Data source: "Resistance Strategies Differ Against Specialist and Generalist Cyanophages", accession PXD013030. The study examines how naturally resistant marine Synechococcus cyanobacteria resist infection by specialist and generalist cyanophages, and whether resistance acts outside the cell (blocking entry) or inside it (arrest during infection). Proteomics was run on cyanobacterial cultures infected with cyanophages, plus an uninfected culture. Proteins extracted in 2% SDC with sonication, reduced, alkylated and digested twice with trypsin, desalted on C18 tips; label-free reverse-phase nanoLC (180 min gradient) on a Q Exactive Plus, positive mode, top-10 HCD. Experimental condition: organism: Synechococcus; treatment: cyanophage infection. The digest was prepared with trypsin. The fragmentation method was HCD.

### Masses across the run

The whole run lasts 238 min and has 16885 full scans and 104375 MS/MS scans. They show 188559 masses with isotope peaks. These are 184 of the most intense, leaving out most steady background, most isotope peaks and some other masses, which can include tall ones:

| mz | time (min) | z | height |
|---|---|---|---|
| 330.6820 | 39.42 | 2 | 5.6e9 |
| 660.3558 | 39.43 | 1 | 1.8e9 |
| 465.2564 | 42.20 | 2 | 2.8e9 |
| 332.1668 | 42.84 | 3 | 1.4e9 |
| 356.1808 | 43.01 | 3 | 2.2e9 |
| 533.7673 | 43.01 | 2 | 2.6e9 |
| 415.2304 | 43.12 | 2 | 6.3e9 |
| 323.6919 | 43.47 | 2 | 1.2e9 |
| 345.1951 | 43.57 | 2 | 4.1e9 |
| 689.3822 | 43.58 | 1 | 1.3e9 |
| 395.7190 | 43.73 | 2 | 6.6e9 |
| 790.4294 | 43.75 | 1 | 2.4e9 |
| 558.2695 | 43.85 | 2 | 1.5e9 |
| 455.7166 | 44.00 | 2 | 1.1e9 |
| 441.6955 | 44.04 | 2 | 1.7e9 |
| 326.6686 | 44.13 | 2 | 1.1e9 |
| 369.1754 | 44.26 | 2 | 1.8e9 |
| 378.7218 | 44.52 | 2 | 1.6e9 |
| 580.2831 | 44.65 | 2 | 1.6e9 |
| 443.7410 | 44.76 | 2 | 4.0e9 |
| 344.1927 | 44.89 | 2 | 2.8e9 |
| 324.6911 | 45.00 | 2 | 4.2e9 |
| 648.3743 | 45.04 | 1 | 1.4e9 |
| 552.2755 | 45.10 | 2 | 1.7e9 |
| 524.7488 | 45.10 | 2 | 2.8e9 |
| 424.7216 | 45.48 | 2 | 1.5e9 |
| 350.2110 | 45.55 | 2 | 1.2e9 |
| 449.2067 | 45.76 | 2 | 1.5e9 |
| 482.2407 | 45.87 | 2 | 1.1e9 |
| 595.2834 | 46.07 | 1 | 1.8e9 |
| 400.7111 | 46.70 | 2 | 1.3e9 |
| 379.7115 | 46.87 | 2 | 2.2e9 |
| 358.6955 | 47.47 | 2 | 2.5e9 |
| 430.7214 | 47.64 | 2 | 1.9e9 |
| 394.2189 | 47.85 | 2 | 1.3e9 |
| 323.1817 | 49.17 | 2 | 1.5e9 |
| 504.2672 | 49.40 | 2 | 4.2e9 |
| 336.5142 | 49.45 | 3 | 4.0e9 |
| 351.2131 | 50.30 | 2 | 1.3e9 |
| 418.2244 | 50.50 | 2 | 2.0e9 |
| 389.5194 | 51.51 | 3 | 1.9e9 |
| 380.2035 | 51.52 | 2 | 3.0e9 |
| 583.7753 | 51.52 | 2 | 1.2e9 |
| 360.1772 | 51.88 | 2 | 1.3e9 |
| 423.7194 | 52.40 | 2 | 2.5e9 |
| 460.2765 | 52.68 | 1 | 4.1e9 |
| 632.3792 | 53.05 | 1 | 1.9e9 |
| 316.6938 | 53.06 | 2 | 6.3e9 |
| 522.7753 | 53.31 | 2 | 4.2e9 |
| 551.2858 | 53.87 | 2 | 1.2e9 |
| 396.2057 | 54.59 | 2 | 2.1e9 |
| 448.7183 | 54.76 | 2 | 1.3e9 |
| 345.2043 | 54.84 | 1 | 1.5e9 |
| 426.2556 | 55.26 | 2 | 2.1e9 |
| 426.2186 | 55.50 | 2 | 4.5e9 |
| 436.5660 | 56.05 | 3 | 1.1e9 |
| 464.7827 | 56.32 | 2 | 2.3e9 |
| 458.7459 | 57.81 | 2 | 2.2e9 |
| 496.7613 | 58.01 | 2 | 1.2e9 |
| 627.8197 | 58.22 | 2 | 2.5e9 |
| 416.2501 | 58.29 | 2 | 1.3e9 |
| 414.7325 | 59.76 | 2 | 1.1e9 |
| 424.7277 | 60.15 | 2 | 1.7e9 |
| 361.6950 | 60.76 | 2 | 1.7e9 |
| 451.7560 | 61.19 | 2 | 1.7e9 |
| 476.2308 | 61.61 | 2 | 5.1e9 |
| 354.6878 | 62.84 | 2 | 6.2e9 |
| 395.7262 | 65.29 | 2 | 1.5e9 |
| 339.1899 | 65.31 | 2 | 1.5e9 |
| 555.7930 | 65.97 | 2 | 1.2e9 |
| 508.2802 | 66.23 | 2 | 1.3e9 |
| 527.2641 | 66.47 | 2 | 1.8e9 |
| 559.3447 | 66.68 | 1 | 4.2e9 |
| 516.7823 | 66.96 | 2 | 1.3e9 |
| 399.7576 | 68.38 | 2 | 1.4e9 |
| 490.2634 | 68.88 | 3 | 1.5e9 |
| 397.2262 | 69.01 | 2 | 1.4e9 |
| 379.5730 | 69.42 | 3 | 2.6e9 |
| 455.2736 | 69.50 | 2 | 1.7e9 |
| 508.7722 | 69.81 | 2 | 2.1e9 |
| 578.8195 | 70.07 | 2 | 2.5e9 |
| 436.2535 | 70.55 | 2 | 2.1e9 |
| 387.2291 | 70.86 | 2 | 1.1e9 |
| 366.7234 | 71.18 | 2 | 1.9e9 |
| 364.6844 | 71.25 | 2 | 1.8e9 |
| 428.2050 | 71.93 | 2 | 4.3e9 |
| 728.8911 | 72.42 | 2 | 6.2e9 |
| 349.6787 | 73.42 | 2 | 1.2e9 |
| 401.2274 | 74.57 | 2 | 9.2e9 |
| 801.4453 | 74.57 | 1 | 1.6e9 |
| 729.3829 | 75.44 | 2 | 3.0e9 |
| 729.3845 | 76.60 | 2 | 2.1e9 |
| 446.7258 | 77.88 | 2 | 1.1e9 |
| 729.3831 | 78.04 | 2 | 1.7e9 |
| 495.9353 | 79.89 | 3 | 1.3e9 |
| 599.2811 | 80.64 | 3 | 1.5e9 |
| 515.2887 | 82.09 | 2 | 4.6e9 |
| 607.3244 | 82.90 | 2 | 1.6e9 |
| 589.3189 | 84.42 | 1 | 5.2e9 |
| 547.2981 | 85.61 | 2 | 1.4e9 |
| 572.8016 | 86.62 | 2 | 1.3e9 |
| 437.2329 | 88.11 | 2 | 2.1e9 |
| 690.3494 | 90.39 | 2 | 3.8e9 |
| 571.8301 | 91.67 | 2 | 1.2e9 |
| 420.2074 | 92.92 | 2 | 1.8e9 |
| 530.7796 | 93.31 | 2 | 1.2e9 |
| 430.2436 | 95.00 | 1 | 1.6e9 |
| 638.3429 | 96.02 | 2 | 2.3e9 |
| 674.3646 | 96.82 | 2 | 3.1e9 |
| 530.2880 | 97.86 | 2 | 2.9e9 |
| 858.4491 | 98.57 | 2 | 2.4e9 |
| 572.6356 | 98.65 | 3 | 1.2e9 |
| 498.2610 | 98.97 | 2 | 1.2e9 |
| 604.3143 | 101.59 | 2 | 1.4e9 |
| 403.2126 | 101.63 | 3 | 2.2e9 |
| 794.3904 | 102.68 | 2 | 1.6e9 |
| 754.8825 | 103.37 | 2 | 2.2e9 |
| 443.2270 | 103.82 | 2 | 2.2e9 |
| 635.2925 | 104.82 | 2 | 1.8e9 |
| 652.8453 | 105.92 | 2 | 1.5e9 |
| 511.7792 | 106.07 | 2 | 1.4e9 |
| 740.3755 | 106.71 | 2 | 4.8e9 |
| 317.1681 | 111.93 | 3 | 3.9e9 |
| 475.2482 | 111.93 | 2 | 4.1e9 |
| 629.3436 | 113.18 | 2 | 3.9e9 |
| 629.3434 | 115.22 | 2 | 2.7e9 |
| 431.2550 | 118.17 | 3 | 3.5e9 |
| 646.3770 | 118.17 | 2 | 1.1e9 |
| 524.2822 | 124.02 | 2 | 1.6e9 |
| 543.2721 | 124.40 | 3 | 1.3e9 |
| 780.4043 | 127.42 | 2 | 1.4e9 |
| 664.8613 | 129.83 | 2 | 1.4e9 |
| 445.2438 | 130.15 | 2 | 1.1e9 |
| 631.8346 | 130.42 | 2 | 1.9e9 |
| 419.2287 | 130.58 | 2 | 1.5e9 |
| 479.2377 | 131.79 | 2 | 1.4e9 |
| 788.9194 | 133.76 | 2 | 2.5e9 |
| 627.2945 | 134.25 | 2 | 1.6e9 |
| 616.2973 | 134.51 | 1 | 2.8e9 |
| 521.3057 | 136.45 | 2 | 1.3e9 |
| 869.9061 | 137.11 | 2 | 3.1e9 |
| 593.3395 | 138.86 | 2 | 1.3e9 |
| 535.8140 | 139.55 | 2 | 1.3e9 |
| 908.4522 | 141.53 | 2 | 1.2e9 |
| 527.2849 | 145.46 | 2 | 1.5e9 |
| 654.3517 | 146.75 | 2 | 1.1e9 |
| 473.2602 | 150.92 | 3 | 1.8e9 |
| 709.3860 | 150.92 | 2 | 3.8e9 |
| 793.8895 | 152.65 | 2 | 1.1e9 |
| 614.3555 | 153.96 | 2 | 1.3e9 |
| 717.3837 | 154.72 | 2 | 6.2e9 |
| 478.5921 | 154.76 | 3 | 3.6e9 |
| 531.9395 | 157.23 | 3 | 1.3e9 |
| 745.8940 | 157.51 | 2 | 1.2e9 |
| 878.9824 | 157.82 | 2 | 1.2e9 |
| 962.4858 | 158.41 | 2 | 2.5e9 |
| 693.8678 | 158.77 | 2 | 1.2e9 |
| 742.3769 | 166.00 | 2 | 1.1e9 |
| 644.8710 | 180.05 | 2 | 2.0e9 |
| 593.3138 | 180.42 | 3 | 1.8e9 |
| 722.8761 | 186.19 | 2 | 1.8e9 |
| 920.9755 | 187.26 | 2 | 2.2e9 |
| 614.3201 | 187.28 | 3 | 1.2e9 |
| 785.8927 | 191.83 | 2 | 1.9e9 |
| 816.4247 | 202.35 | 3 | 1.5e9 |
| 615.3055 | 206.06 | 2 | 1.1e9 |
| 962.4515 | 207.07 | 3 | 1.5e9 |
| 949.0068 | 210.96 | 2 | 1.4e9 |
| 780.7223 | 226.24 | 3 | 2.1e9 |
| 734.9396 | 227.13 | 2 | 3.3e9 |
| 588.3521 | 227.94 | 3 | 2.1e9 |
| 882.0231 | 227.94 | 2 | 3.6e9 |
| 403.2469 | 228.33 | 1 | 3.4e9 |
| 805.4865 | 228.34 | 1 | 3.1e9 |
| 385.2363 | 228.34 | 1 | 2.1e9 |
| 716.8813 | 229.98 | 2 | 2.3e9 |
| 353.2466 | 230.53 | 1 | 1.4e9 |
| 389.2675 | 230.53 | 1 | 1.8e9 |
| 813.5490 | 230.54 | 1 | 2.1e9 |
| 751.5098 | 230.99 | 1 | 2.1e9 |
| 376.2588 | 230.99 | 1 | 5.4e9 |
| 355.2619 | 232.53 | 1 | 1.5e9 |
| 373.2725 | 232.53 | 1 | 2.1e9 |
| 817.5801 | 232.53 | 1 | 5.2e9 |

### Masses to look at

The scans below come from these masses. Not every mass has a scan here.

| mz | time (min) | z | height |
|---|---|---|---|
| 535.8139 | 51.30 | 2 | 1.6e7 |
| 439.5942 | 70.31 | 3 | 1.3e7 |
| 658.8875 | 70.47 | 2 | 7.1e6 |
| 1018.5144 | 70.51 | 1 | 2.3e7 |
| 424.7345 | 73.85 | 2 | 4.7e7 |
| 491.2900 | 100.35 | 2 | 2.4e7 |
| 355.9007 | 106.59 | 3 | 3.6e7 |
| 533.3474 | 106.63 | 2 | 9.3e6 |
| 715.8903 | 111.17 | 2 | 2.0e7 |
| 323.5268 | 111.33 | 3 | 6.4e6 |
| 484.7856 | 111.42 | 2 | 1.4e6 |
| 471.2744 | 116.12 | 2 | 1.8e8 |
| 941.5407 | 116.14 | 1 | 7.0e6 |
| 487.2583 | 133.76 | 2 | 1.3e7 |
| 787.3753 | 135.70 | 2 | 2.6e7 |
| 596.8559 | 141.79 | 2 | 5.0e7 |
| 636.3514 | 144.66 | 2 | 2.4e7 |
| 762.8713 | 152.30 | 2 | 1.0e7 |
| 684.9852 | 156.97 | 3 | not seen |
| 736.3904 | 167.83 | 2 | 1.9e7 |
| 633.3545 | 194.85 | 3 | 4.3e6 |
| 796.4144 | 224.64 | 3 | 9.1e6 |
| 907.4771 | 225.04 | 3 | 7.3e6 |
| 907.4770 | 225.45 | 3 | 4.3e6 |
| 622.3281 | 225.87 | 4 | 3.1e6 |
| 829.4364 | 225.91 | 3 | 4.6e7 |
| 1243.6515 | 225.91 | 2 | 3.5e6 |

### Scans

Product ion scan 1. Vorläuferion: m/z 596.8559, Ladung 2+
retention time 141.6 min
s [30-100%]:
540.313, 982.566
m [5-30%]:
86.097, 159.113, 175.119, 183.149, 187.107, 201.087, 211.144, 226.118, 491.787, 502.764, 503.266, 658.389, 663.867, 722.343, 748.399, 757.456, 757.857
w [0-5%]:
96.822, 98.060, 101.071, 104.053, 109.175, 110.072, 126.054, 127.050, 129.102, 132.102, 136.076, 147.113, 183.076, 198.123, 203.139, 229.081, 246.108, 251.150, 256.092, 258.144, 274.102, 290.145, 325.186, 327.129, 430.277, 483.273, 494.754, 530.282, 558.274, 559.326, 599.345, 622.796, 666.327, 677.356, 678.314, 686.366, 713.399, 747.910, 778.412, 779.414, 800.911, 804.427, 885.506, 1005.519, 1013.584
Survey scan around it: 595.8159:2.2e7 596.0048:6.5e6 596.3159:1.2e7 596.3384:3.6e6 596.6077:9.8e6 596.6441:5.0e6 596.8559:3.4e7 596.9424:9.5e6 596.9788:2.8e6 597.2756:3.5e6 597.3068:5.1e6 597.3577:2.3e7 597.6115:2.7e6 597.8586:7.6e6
Candidate: LPPQVVEAALR - very high, 99%
Assigned peaks: y1 (175.119); y4 (430.277); y6 (658.389); y7 (757.456); y8 (885.506); y9 (982.566); y9++ (491.787); y10++ (540.313); b2 (211.144); y9-NH3++ (483.273); a2 (183.149); internal EA-H2O (183.076); internal PQ-CO (198.123); internal EA (201.087); internal PQ (226.118); internal PQV (325.186); imm(L/I) (86.097); imm(Q) (101.071)

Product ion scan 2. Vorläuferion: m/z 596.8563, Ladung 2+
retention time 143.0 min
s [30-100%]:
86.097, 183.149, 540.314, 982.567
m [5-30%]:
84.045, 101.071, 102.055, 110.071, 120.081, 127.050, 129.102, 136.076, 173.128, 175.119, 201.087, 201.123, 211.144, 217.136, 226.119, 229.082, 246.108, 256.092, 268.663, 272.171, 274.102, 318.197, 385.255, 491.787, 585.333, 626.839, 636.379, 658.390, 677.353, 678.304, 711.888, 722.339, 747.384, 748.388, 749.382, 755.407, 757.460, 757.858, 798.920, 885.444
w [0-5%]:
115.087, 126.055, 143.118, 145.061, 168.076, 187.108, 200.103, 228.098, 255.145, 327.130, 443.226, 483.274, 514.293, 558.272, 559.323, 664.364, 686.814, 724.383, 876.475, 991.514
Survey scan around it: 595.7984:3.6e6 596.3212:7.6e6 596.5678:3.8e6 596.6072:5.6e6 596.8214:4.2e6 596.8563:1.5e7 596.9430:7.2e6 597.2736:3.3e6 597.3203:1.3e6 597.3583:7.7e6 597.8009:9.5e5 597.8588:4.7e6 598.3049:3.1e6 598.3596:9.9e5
The same precursor as scan 1. The peaks in common include scan 1's b2, y1, y6, y7, y9, y9++ and y10++.
Candidate: LPPQVVEAALR - very high, 99%
Assigned peaks: y1 (175.119); y5 (559.323); y6 (658.390); y7 (757.460); y9 (982.567); y9++ (491.787); y10++ (540.314); b2 (211.144); y9-NH3++ (483.274); a2 (183.149); internal EA (201.087); internal PQ (226.119); imm(E-H2O) (84.045); imm(L/I) (86.097); imm(Q) (101.071); imm(E) (102.055)

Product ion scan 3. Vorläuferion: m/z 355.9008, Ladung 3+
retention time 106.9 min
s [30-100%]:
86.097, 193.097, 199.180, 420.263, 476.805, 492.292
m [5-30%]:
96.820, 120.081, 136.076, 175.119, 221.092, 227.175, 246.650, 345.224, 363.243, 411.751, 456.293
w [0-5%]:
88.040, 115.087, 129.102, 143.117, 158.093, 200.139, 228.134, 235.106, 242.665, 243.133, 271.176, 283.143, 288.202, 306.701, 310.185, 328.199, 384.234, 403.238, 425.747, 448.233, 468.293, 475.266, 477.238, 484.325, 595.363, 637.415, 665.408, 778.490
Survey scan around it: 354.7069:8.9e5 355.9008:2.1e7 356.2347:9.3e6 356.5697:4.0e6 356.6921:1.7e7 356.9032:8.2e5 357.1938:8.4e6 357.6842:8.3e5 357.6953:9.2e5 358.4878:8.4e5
Candidate: LLNIRPALR - very high, 99%
Assigned peaks: y1 (175.119); y2 (288.202); y4 (456.293); y5++ (306.701); y6++ (363.243); y7++ (420.263); y8++ (476.805); b2 (227.175); b7 (778.490); y1-NH3 (158.093); y2-NH3 (271.176); y5-NH3 (595.363); y7-NH3++ (411.751); y8-NH3++ (468.293); b6-H2O++ (345.224); a2 (199.180); internal LN-CO (200.139); internal LN (228.134); internal NIR (384.234); imm(L/I) (86.097)

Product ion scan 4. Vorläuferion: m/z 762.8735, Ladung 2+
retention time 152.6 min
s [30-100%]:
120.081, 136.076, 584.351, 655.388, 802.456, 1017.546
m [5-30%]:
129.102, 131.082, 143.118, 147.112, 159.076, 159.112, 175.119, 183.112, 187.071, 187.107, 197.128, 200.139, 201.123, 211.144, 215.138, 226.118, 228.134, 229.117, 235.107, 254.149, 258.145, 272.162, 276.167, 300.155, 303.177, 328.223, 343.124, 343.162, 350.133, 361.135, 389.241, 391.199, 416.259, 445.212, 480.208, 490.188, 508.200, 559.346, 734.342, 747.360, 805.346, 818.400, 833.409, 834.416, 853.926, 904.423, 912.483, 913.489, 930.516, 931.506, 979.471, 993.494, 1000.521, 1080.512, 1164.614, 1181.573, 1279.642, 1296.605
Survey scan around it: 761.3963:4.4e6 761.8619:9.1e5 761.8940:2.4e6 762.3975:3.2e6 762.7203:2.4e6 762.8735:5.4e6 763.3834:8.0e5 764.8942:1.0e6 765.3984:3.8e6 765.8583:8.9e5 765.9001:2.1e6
Candidate: SASDFSQFAPALQR - very high, 99%
Assigned peaks: y1 (175.119); y2 (303.177); y3 (416.259); y5 (584.351); y6 (655.388); y7 (802.456); y8 (930.516); y9 (1017.546); y10 (1164.614); y11 (1279.642); b2 (159.076); b4 (361.135); b5 (508.200); y8-NH3 (913.489); y9-NH3 (1000.521); b4-H2O (343.124); b5-H2O (490.188); a2 (131.082); a5 (480.208); internal FS (235.107); internal SDF (350.133); imm(F) (120.081)

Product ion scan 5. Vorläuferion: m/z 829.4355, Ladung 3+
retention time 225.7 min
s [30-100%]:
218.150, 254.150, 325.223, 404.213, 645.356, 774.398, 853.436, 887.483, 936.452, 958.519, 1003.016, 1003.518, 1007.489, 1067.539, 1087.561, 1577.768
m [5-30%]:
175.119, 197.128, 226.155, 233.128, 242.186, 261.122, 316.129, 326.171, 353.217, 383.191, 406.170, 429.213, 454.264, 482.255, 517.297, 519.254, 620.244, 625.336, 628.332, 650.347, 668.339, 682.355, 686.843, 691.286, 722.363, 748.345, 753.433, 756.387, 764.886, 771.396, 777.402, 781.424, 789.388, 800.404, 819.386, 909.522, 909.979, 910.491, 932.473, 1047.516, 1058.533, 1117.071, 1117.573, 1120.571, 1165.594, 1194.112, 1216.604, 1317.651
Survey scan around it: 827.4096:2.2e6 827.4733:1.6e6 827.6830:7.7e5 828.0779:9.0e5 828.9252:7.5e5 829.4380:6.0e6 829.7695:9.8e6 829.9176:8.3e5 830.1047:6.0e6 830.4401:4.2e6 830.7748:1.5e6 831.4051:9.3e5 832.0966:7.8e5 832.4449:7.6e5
Candidate: VGPVEWLKPYTEEALEQLGEAK - very high, 99%
Assigned peaks: y2 (218.150); y4 (404.213); y5 (517.297); y6 (645.356); y7 (774.398); y8 (887.483); y9 (958.519); y10 (1087.561); y11 (1216.604); y12 (1317.651); y14 (1577.768); y14++ (789.388); y15++ (853.436); y16++ (909.979); y17++ (1003.016); y18++ (1067.539); y19++ (1117.071); y20++ (1165.594); y20+++ (777.402); y21++ (1194.112); b3 (254.150); b4 (353.217); b6 (668.339); b7 (781.424); b8 (909.522); b13++ (764.886); b14++ (800.404); y6-NH3 (628.332); y7-H2O (756.387); y18-H2O++ (1058.533); a3 (226.155); a4 (325.223); a7 (753.433); internal PV (197.128); internal PY-CO (233.128); internal LK (242.186); internal PY (261.122); internal EW (316.129); internal PVE (326.171); internal GPVE (383.191); internal EWL (429.213); internal PVEWL (625.336); y17++ iso1 (1003.518); y19++ iso1 (1117.573)

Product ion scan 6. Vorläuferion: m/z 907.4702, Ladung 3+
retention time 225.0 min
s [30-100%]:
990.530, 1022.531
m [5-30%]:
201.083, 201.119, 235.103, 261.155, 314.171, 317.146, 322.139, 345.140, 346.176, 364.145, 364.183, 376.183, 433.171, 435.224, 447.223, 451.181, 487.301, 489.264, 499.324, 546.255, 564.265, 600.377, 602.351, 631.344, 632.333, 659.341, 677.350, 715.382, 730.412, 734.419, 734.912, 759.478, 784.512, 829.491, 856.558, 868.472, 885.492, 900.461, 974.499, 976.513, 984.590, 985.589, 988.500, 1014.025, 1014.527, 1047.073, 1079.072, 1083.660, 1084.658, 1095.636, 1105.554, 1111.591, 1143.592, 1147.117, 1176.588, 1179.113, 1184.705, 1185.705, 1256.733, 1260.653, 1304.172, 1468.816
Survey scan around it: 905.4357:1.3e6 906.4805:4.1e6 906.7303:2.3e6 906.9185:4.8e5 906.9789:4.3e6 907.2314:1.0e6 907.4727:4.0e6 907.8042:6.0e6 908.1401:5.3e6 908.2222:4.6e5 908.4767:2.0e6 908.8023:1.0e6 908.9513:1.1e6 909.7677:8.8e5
Candidate: LSYAELPFRPEQLAEM[+15.9949]VQLIDGGK - very high, 99%
Assigned peaks: y3 (261.155); y4 (376.183); y5 (489.264); y6 (602.351); y7 (730.412); y9 (976.513); y10 (1105.554); y11 (1176.588); y16++ (900.461); y18++ (1022.531); y19++ (1079.072); y20++ (1143.592); y21++ (1179.113); y22++ (1260.653); b3 (364.183); b4 (435.224); b5 (564.265); b6 (677.350); y16-CH4SO++ (868.472); y18-CH4SO++ (990.530); y18-NH3++ (1014.025); y19-CH4SO++ (1047.073); y20-CH4SO++ (1111.591); y21-CH4SO++ (1147.117); b3-H2O (346.176); b5-H2O (546.255); b6-H2O (659.341); internal AEL (314.171); internal SYA (322.139); internal SYAE (451.181); y18-NH3++ iso1 (1014.527)

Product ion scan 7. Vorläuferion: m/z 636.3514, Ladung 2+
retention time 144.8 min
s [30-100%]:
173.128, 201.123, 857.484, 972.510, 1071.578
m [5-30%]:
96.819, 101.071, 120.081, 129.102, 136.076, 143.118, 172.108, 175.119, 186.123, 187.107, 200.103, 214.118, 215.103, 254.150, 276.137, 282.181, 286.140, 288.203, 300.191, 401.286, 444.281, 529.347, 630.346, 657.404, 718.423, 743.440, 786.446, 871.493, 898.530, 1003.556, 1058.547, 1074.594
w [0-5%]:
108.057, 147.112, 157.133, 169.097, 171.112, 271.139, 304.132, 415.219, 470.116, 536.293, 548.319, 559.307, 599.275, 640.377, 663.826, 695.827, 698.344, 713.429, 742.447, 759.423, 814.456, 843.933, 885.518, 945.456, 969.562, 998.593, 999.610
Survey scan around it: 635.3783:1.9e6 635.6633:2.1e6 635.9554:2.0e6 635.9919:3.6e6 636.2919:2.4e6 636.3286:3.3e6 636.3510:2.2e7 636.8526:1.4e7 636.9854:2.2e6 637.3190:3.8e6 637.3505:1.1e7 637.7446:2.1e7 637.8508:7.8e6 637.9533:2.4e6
Candidate: SIVDAEQQLLR - very high, 99%
Assigned peaks: y1 (175.119); y2 (288.203); y3 (401.286); y4 (529.347); y5 (657.404); y6 (786.446); y7 (857.484); y8 (972.510); y9 (1071.578); y9++ (536.293); b2 (201.123); b3 (300.191); b4 (415.219); y5-NH3 (640.377); b3-H2O (282.181); a2 (173.128); internal VD-CO (187.107); internal VD (215.103); internal VDA (286.140); imm(Q) (101.071)

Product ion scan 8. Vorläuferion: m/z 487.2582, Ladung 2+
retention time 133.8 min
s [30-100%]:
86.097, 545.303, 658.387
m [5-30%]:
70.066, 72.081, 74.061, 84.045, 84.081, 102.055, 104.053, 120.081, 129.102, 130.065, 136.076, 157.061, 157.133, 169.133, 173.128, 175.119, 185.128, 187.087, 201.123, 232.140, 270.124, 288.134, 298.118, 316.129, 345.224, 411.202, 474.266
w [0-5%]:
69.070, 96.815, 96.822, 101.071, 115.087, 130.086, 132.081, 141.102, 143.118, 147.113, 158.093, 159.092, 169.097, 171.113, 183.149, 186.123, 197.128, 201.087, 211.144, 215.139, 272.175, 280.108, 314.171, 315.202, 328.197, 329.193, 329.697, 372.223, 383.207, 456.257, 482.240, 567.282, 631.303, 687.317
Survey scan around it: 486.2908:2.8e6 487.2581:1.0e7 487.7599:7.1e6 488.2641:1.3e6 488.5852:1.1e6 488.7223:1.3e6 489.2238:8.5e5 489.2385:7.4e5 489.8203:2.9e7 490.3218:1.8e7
Candidate: EWIAELGR - very high, 99%
Assigned peaks: y1 (175.119); y2 (232.140); y3 (345.224); y4 (474.266); y5 (545.303); y6 (658.387); y6++ (329.697); b2 (316.129); y1-NH3 (158.093); y3-NH3 (328.197); y4-H2O (456.257); b2-H2O (298.118); b3-H2O (411.202); b4-H2O (482.240); a1 (102.055); a2 (288.134); internal LG-CO (143.118); internal IA-CO (157.133); internal LG (171.113); internal IA (185.128); internal AE (201.087); internal IAE (314.171); imm(E-H2O) (84.045); imm(L/I) (86.097); imm(W) (159.092)

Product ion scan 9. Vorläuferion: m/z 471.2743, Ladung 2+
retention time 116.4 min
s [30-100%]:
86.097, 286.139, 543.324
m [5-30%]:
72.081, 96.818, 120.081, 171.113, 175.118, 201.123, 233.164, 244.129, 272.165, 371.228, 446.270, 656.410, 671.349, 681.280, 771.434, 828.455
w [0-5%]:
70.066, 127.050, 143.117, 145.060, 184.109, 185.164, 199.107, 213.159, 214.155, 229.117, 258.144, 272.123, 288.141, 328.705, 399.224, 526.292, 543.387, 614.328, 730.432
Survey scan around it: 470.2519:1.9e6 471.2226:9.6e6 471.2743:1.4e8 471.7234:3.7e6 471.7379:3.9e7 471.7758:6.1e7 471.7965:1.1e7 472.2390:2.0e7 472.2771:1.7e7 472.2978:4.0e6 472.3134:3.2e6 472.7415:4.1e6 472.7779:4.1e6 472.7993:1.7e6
Candidate: LGDLPGLTR - very high, 99%
Assigned peaks: y1 (175.118); y4 (446.270); y5 (543.324); y5++ (272.165); y6 (656.410); y6++ (328.705); y7 (771.434); y8 (828.455); b2 (171.113); b3 (286.139); b4 (399.224); y5-NH3 (526.292); a2 (143.117); a3 (258.144); a4 (371.228); internal DL-CO (201.123); internal DL (229.117); imm(P) (70.066); imm(L/I) (86.097)

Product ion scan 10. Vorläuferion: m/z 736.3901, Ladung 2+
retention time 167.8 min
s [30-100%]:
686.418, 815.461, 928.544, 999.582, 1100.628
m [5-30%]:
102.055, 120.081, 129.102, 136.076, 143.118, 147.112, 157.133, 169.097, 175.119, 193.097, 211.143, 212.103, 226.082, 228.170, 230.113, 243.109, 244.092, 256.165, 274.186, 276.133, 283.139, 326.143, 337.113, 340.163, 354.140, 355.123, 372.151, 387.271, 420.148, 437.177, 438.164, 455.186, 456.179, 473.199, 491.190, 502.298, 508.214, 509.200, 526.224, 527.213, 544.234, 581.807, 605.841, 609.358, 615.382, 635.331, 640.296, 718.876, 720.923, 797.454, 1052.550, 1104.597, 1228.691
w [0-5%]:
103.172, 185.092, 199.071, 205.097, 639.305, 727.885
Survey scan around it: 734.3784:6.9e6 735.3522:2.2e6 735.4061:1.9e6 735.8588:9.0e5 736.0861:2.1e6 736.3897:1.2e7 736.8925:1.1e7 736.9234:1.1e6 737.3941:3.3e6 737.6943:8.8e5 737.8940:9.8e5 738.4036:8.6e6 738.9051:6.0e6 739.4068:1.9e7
Candidate: ENQTALEALDIVR - very high, 99%
Assigned peaks: y1 (175.119); y2 (274.186); y3 (387.271); y4 (502.298); y5 (615.382); y6 (686.418); y7 (815.461); y8 (928.544); y9 (999.582); y10 (1100.628); y11 (1228.691); b2 (244.092); b3 (372.151); b4 (473.199); b5 (544.234); y7-H2O (797.454); y11-H2O++ (605.841); b2-H2O (226.082); b3-H2O (354.140); b3-NH3 (355.123); b4-H2O (455.186); b5-H2O (526.224); b5-NH3 (527.213); b6-H2O (639.305); b6-NH3 (640.296); a1 (102.055); internal QT-H2O (212.103); internal QT (230.113); internal NQ (243.109)

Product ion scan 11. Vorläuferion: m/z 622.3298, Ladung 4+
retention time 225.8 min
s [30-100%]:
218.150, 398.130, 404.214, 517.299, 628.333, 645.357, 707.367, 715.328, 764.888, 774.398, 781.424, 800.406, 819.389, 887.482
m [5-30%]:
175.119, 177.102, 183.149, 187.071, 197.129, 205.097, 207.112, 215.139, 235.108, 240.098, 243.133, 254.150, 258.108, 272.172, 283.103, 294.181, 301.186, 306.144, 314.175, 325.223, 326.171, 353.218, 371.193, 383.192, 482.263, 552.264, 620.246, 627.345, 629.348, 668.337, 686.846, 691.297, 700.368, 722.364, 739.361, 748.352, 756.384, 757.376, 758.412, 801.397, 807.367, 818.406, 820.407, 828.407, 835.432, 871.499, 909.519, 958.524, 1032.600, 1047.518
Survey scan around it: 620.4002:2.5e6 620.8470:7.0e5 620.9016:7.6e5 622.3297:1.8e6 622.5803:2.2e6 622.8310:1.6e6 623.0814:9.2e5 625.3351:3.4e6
The same neutral mass as scan 5, at another charge and at about the same time. The peaks in common include that scan's b14++, y2, y4, y5, y6, y7, y8 and y9.
Candidate: VGPVEWLKPYTEEALEQLGEAK - high, 90%
Assigned peaks: y2 (218.150); y4 (404.214); y5 (517.299); y6 (645.357); y7 (774.398); y8 (887.482); y9 (958.524); b3 (254.150); b4 (353.218); b5 (482.263); b6 (668.337); b7 (781.424); b8 (909.519); b12++ (700.368); b13++ (764.888); b14++ (800.406); y6-H2O (627.345); y6-NH3 (628.333); y6-H2O++ (314.175); y7-H2O (756.384); y7-NH3 (757.376); a4 (325.223); internal GE (187.071); internal PV (197.129); internal LE-CO (215.139); internal EQ-H2O (240.098); internal LE (243.133); internal EQ (258.108); internal PVE (326.171); internal LEQ (371.193); internal GPVE (383.192); internal PYTEEA (691.297)

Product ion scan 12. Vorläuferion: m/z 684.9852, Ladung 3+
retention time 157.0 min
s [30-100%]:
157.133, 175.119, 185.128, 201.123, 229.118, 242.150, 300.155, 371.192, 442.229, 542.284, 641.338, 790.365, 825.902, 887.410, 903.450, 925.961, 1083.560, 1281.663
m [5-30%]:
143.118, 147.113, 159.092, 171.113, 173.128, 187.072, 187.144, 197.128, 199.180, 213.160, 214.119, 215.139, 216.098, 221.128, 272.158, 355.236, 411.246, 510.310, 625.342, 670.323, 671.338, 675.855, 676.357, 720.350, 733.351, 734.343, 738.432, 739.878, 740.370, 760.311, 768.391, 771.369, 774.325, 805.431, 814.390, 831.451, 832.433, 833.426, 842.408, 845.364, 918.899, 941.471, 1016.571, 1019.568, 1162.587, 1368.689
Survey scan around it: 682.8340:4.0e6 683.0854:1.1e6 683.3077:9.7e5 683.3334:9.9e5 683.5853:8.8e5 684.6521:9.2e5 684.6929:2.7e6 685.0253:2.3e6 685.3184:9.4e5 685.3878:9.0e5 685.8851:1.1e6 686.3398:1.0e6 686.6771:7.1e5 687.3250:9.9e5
Candidate: ITFGLTTDWGEAHM[+15.9949]DQGR with an M+2 precursor - low, 45%; another sequence or form - low, 55%
Assigned peaks: y1 (175.119); y13++ (760.311); y15++ (845.364); y16++ (918.899); b2 (215.139); b2-H2O (197.128); a2 (187.144); imm(W) (159.092)

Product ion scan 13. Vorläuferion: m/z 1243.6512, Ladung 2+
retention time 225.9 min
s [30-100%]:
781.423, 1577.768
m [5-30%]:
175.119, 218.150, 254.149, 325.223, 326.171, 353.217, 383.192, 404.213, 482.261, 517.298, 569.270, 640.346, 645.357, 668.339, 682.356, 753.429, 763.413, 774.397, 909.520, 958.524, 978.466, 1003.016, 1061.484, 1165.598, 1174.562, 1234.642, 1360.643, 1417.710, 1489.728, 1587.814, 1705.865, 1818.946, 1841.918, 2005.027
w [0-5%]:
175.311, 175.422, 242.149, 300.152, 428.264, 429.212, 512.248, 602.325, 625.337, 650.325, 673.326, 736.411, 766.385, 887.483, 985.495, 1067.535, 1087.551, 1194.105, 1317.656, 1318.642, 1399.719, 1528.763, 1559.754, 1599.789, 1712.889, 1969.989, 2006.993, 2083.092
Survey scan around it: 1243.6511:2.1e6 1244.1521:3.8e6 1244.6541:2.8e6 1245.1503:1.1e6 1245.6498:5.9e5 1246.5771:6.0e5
Same neutral mass as scan 11, at another charge and at about the same time. Shared peaks include that scan's b8, y2, y4, y5, y6, y7, y8 and y9.
Candidate: VGPVEWLKPYTEEALEQLGEAK - high, 90%
Assigned peaks: y2 (218.150); y4 (404.213); y5 (517.298); y6 (645.357); y7 (774.397); y8 (887.483); y9 (958.524); y10 (1087.551); y12 (1317.656); y14 (1577.768); y15 (1705.865); y16 (1818.946); y17 (2005.027); y17++ (1003.016); y18++ (1067.535); y20++ (1165.598); y21++ (1194.105); b3 (254.149); b4 (353.217); b5 (482.261); b6 (668.339); b7 (781.423); b8 (909.520); b12 (1399.719); b13 (1528.763); b14 (1599.789); b15 (1712.889); b16 (1841.918); b17 (1969.989); b17++ (985.495); b18 (2083.092); y14-H2O (1559.754); b6-H2O (650.325); b7-H2O (763.413); a4 (325.223); a6 (640.346); a7 (753.429); precursor-H2O++ (1234.642); internal QL (242.149); internal PVE (326.171); internal GPVE (383.192); internal WLK (428.264); internal EWL (429.212); internal PVEW (512.248); internal PVEWL (625.337)

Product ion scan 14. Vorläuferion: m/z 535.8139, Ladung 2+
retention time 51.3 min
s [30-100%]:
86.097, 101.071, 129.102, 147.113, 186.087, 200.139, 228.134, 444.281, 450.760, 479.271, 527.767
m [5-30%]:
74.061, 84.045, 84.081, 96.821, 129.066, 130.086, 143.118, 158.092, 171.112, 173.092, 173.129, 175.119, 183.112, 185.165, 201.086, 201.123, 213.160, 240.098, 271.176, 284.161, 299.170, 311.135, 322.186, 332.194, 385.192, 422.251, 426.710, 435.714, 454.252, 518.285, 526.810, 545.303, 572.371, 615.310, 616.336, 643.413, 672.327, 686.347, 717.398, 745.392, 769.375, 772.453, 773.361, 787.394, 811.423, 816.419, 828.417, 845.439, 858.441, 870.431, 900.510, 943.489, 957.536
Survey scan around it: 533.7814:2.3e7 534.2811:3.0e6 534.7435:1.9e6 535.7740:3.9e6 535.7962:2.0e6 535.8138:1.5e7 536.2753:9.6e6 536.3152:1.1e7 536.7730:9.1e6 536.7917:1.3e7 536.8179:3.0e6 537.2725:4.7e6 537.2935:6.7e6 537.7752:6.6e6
Candidate: LGGAEAKPSLK - very high, 99%
Assigned peaks: y1 (147.113); y4 (444.281); y5 (572.371); y6 (643.413); y7 (772.453); y8++ (422.251); y9 (900.510); y9++ (450.760); y10 (957.536); y10++ (479.271); b2 (171.112); b3 (228.134); b4 (299.170); b9 (811.423); y1-H2O (129.102); y1-NH3 (130.086); a2 (143.118); a3 (200.139); a4 (271.176); precursor-H2O++ (526.810); internal GA-CO (101.071); internal GA (129.066); internal AE-CO (173.092); internal SL-CO (173.129); internal SL-H2O (183.112); internal GGA (186.087); internal AE (201.086); internal SL (201.123); imm(E-H2O) (84.045); imm(K-NH3) (84.081); imm(L/I) (86.097)

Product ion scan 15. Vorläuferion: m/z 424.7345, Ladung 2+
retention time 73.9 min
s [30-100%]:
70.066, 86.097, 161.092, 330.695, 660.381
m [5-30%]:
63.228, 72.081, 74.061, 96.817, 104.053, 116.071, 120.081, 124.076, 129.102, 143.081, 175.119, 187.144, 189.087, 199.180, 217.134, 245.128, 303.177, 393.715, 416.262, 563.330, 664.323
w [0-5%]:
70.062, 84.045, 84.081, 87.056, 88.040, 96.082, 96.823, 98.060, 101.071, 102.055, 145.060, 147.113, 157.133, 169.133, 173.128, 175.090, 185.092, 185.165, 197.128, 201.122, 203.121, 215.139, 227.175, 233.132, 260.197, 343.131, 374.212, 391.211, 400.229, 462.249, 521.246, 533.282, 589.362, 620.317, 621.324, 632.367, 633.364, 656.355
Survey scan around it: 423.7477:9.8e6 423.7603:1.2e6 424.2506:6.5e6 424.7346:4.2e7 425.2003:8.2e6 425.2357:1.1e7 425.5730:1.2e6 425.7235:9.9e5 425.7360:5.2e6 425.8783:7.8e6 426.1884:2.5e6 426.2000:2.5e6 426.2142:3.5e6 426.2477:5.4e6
Candidate: TSPFLQR - very high, 99%
Assigned peaks: y1 (175.119); y2 (303.177); y3 (416.262); y4 (563.330); y5 (660.381); y5++ (330.695); y6++ (374.212); b2 (189.087); a1 (74.061); a2 (161.092); internal SP (185.092); internal PF-CO (217.134); internal PF (245.128); imm(P) (70.066); imm(Q-NH3) (84.045); imm(L/I) (86.097); imm(Q) (101.071); imm(F) (120.081)

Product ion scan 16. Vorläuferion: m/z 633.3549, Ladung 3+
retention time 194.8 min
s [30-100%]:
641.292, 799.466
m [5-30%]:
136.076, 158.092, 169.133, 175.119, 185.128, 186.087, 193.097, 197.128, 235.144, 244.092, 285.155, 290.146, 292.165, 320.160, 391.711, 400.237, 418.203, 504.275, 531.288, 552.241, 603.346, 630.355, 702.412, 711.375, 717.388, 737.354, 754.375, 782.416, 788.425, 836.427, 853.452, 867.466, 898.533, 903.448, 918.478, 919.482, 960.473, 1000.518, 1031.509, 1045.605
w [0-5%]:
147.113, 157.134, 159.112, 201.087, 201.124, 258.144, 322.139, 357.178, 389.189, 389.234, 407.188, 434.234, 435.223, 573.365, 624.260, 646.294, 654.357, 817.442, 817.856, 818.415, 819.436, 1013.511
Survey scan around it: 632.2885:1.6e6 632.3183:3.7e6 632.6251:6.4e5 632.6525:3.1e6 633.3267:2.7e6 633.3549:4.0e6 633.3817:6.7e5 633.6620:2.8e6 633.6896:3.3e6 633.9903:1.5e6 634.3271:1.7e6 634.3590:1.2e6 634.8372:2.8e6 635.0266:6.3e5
Candidate: NAVQAGLGAAFVPVVSIER - very high, 99%
Assigned peaks: y1 (175.119); y4 (504.275); y5 (603.346); y6 (702.412); y7 (799.466); y7++ (400.237); y8 (898.533); y9 (1045.605); b2 (186.087); b3 (285.155); b7 (654.357); b8 (711.375); b9 (782.416); b10 (853.452); b11 (1000.518); b10-NH3 (836.427); a2 (158.092)

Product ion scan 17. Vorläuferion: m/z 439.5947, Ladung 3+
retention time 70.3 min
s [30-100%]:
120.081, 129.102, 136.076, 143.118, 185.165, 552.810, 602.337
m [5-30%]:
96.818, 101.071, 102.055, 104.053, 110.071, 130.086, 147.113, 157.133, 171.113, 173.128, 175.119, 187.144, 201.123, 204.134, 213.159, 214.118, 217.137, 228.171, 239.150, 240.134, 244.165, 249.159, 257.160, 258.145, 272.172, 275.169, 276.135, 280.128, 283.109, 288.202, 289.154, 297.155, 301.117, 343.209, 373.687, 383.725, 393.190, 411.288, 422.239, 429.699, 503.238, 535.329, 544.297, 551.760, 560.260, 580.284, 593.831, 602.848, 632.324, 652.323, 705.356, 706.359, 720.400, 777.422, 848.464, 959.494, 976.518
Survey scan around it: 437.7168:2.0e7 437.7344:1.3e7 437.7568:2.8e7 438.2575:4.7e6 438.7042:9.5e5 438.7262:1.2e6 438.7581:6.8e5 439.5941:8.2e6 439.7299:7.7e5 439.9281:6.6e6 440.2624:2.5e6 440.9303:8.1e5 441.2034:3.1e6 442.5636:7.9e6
Candidate: IVKQAGGQLFQK - very high, 99%
Assigned peaks: y1 (147.113); y2 (275.169); y3 (422.239); y4 (535.329); y6 (720.400); y7 (777.422); y8 (848.464); y9 (976.518); y10++ (552.810); y11++ (602.337); b2 (213.159); y1-H2O (129.102); y1-NH3 (130.086); y2-H2O (257.160); y2-NH3 (258.145); y9-NH3 (959.494); y10-NH3++ (544.297); y11-NH3++ (593.831); a2 (185.165); imm(Q) (101.071); imm(F) (120.081)

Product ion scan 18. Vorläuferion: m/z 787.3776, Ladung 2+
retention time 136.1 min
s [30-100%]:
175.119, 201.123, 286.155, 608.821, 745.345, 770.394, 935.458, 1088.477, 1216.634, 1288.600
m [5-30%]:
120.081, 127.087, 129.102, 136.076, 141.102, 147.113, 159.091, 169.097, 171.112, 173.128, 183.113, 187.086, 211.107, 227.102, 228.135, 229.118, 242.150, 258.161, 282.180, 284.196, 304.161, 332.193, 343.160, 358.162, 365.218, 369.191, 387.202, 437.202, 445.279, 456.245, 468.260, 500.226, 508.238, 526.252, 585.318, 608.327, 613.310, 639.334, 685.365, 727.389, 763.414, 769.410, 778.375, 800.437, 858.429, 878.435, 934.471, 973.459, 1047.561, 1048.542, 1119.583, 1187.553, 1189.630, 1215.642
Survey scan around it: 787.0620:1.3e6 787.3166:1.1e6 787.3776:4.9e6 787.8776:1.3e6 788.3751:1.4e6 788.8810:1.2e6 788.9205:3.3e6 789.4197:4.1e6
Candidate: VWTVDDIPSQEER - very high, 99%
Assigned peaks: y1 (175.119); y2 (304.161); y6 (745.345); y7 (858.429); y8 (973.459); y9 (1088.477); y10 (1187.553); y11 (1288.600); b2 (286.155); b3 (387.202); b3-H2O (369.191); b4-H2O (468.260); a2 (258.161); precursor-H2O++ (778.375); imm(W) (159.091)
Likely interfering peptide: EVEPALGNGNFLGQK/2 at m/z 786.90, with y1 (147.113); b2 (229.118); y3 (332.193); b3 (358.162); y4 (445.279); b5 (526.252); b6 (639.334); y9 (934.471); y10 (1047.561); y12 (1215.642)

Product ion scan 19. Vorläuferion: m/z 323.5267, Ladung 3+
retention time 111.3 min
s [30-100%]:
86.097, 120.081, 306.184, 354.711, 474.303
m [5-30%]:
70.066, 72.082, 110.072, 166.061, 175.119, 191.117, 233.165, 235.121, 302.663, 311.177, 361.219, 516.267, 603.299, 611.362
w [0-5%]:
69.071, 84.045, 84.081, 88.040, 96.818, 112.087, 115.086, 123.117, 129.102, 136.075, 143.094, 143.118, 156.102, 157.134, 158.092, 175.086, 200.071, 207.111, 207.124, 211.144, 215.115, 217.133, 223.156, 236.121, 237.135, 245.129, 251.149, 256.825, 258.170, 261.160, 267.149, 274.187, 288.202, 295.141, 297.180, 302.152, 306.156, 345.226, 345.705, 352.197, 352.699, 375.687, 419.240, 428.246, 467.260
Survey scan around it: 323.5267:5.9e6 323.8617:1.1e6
Candidate: LFPHLSVR - very high, 99%
Assigned peaks: y1 (175.119); y2 (274.187); y3 (361.219); y4 (474.303); y5 (611.362); y5++ (306.184); y6++ (354.711); y7++ (428.246); b2 (261.160); y1-NH3 (158.092); y5-H2O++ (297.180); y6-H2O++ (345.705); y7-H2O++ (419.240); a2 (233.165); internal PH-CO (207.124); internal FP-CO (217.133); internal HL-CO (223.156); internal PH (235.121); internal FP (245.129); internal HL (251.149); imm(P) (70.066); imm(V) (72.082); imm(L/I) (86.097); imm(H) (110.072); imm(R-NH3) (112.087); imm(F) (120.081)

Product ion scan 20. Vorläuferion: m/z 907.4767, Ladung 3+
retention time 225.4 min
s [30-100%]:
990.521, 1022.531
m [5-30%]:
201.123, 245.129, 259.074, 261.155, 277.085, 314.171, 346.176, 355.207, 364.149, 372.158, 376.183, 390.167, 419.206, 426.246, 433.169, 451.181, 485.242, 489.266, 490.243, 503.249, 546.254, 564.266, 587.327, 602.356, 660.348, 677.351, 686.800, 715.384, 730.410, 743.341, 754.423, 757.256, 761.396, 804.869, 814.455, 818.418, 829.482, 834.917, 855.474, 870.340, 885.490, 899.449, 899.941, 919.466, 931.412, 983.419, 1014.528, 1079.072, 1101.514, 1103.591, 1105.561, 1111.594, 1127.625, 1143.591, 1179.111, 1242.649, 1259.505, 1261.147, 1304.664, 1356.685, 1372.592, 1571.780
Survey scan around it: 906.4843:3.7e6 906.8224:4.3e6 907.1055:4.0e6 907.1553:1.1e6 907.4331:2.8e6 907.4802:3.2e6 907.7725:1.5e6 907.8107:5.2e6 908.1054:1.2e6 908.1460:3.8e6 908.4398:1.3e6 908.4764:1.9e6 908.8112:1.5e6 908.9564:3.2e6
Same precursor as scan 6 and at about the same time. Shared peaks include scan 6's y5, y6, y7, y10, y18++, y19++, y20++ and y21++.
Candidate: LSYAELPFRPEQLAEM[+15.9949]VQLIDGGK - high, 90%
Assigned peaks: y3 (261.155); y4 (376.183); y5 (489.266); y6 (602.356); y7 (730.410); y8 (829.482); y10 (1105.561); y18++ (1022.531); y19++ (1079.072); y20++ (1143.591); y21++ (1179.111); b2 (201.123); b5 (564.266); b6 (677.351); y20-CH4SO++ (1111.594); b3-H2O (346.176); b5-H2O (546.254); internal AEL (314.171); internal YAE (364.149); internal SYAE (451.181)

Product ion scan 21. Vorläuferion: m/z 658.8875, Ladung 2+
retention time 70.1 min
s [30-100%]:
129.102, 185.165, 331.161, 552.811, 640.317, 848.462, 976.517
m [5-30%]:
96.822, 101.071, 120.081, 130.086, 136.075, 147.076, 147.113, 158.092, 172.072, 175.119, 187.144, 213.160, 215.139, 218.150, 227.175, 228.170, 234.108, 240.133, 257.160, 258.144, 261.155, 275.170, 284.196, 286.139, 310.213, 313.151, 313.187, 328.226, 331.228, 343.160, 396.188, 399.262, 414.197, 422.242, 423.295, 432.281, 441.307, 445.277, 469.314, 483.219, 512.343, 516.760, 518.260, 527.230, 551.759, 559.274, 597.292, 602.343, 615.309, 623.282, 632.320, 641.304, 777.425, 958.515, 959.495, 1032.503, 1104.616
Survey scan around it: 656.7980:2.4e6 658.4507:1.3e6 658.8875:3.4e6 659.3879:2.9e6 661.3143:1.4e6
Same neutral mass as scan 17, in a different charge state and at about the same time. The peaks in common include scan 17's y1, y2, y3, y7, y8, y9, y10++ and y11++.
Candidate: IVKQAGGQLFQK - very high, 99%
Assigned peaks: y1 (147.113); y2 (275.170); y3 (422.242); y7 (777.425); y8 (848.462); y9 (976.517); y10 (1104.616); y10++ (552.811); y11++ (602.343); b2 (213.160); b4 (469.314); y1-H2O (129.102); y1-NH3 (130.086); y2-H2O (257.160); y2-NH3 (258.144); y9-NH3 (959.495); a2 (185.165); imm(Q) (101.071); imm(F) (120.081)

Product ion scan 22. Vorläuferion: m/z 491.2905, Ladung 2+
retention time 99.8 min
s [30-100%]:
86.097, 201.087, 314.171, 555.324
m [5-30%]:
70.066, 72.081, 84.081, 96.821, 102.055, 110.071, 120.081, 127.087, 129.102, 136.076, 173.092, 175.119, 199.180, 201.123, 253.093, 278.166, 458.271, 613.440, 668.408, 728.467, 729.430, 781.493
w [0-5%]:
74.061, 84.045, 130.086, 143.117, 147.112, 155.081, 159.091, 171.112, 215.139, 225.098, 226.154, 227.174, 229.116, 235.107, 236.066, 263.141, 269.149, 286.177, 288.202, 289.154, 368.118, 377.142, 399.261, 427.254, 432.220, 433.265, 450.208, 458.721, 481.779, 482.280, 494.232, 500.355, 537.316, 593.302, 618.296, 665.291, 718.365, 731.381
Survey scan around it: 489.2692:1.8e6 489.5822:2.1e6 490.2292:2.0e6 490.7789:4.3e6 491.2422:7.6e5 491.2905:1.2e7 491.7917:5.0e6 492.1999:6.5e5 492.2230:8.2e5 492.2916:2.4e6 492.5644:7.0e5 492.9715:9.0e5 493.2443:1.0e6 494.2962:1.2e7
Candidate: AELLPPVSR - very high, 99%
Assigned peaks: y1 (175.119); y4 (458.271); y5 (555.324); y5++ (278.166); y6 (668.408); y7 (781.493); b2 (201.087); b3 (314.171); b4 (427.254); y5-H2O (537.316); a2 (173.092); a3 (286.177); a4 (399.261); precursor-H2O++ (482.280); internal LL-CO (199.180); internal LL (227.174); imm(P) (70.066); imm(V) (72.081); imm(E-H2O) (84.045); imm(L/I) (86.097); imm(E) (102.055)

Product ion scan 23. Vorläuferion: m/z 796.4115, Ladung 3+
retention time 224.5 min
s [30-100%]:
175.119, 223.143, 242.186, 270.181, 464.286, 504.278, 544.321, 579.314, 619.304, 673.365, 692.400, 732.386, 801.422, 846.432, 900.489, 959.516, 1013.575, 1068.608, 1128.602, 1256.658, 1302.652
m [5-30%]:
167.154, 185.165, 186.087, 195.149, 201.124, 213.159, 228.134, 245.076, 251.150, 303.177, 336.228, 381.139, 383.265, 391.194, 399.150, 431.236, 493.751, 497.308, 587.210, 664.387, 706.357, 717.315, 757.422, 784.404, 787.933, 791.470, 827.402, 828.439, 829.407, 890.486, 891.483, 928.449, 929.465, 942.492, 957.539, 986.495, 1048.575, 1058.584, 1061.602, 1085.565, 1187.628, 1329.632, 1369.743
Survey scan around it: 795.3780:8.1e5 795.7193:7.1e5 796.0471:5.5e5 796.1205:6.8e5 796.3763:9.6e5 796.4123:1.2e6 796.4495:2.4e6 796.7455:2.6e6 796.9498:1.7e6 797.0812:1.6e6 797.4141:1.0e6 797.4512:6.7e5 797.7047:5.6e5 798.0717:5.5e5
Candidate: [+57.0215]-IVLGGPYNDVDEVLNLDLSER - low, 50%; another sequence or form - low, 50%
Assigned peaks: y1 (175.119); y3 (391.194); y4 (504.278); y5 (619.304); y6 (732.386); y7 (846.432); y8 (959.516); y9 (1058.584); y10 (1187.628); y11 (1302.652); b2 (270.181); b3 (383.265); b5 (497.308); b7 (757.422); b9 (986.495); b10 (1085.565); b12 (1329.632); y7-NH3 (829.407); y8-NH3 (942.492); a2 (242.186); internal LGG (228.134)

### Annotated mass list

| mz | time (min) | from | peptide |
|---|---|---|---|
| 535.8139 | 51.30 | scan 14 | LGGAEAKPSLK |
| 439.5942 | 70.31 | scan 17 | IVKQAGGQLFQK |
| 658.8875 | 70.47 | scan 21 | IVKQAGGQLFQK |
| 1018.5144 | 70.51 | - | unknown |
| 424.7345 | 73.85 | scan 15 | TSPFLQR |
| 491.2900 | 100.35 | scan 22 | AELLPPVSR |
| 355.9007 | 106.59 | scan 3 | LLNIRPALR |
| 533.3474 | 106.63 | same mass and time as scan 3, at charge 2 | LLNIRPALR |
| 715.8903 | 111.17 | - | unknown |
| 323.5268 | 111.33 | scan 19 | LFPHLSVR |
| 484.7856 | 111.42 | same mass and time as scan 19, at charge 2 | LFPHLSVR |
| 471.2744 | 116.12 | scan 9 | LGDLPGLTR |
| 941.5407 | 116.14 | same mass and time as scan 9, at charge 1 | LGDLPGLTR |
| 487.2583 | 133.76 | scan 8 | EWIAELGR |
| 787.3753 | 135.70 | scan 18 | VWTVDDIPSQEER |
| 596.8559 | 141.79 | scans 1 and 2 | LPPQVVEAALR |
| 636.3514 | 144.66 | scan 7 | SIVDAEQQLLR |
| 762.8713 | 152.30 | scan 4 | SASDFSQFAPALQR |
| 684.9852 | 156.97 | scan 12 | ITFGLTTDWGEAHM[+15.9949]DQGR with an M+2 precursor (only a guess) |
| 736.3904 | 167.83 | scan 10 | ENQTALEALDIVR |
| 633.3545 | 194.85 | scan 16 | NAVQAGLGAAFVPVVSIER |
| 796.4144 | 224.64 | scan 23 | [+57.0215]-IVLGGPYNDVDEVLNLDLSER (uncertain) |
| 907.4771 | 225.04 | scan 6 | LSYAELPFRPEQLAEM[+15.9949]VQLIDGGK |
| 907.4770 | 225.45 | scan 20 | LSYAELPFRPEQLAEM[+15.9949]VQLIDGGK |
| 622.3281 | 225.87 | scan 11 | VGPVEWLKPYTEEALEQLGEAK |
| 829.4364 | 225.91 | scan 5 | VGPVEWLKPYTEEALEQLGEAK |
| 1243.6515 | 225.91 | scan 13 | VGPVEWLKPYTEEALEQLGEAK |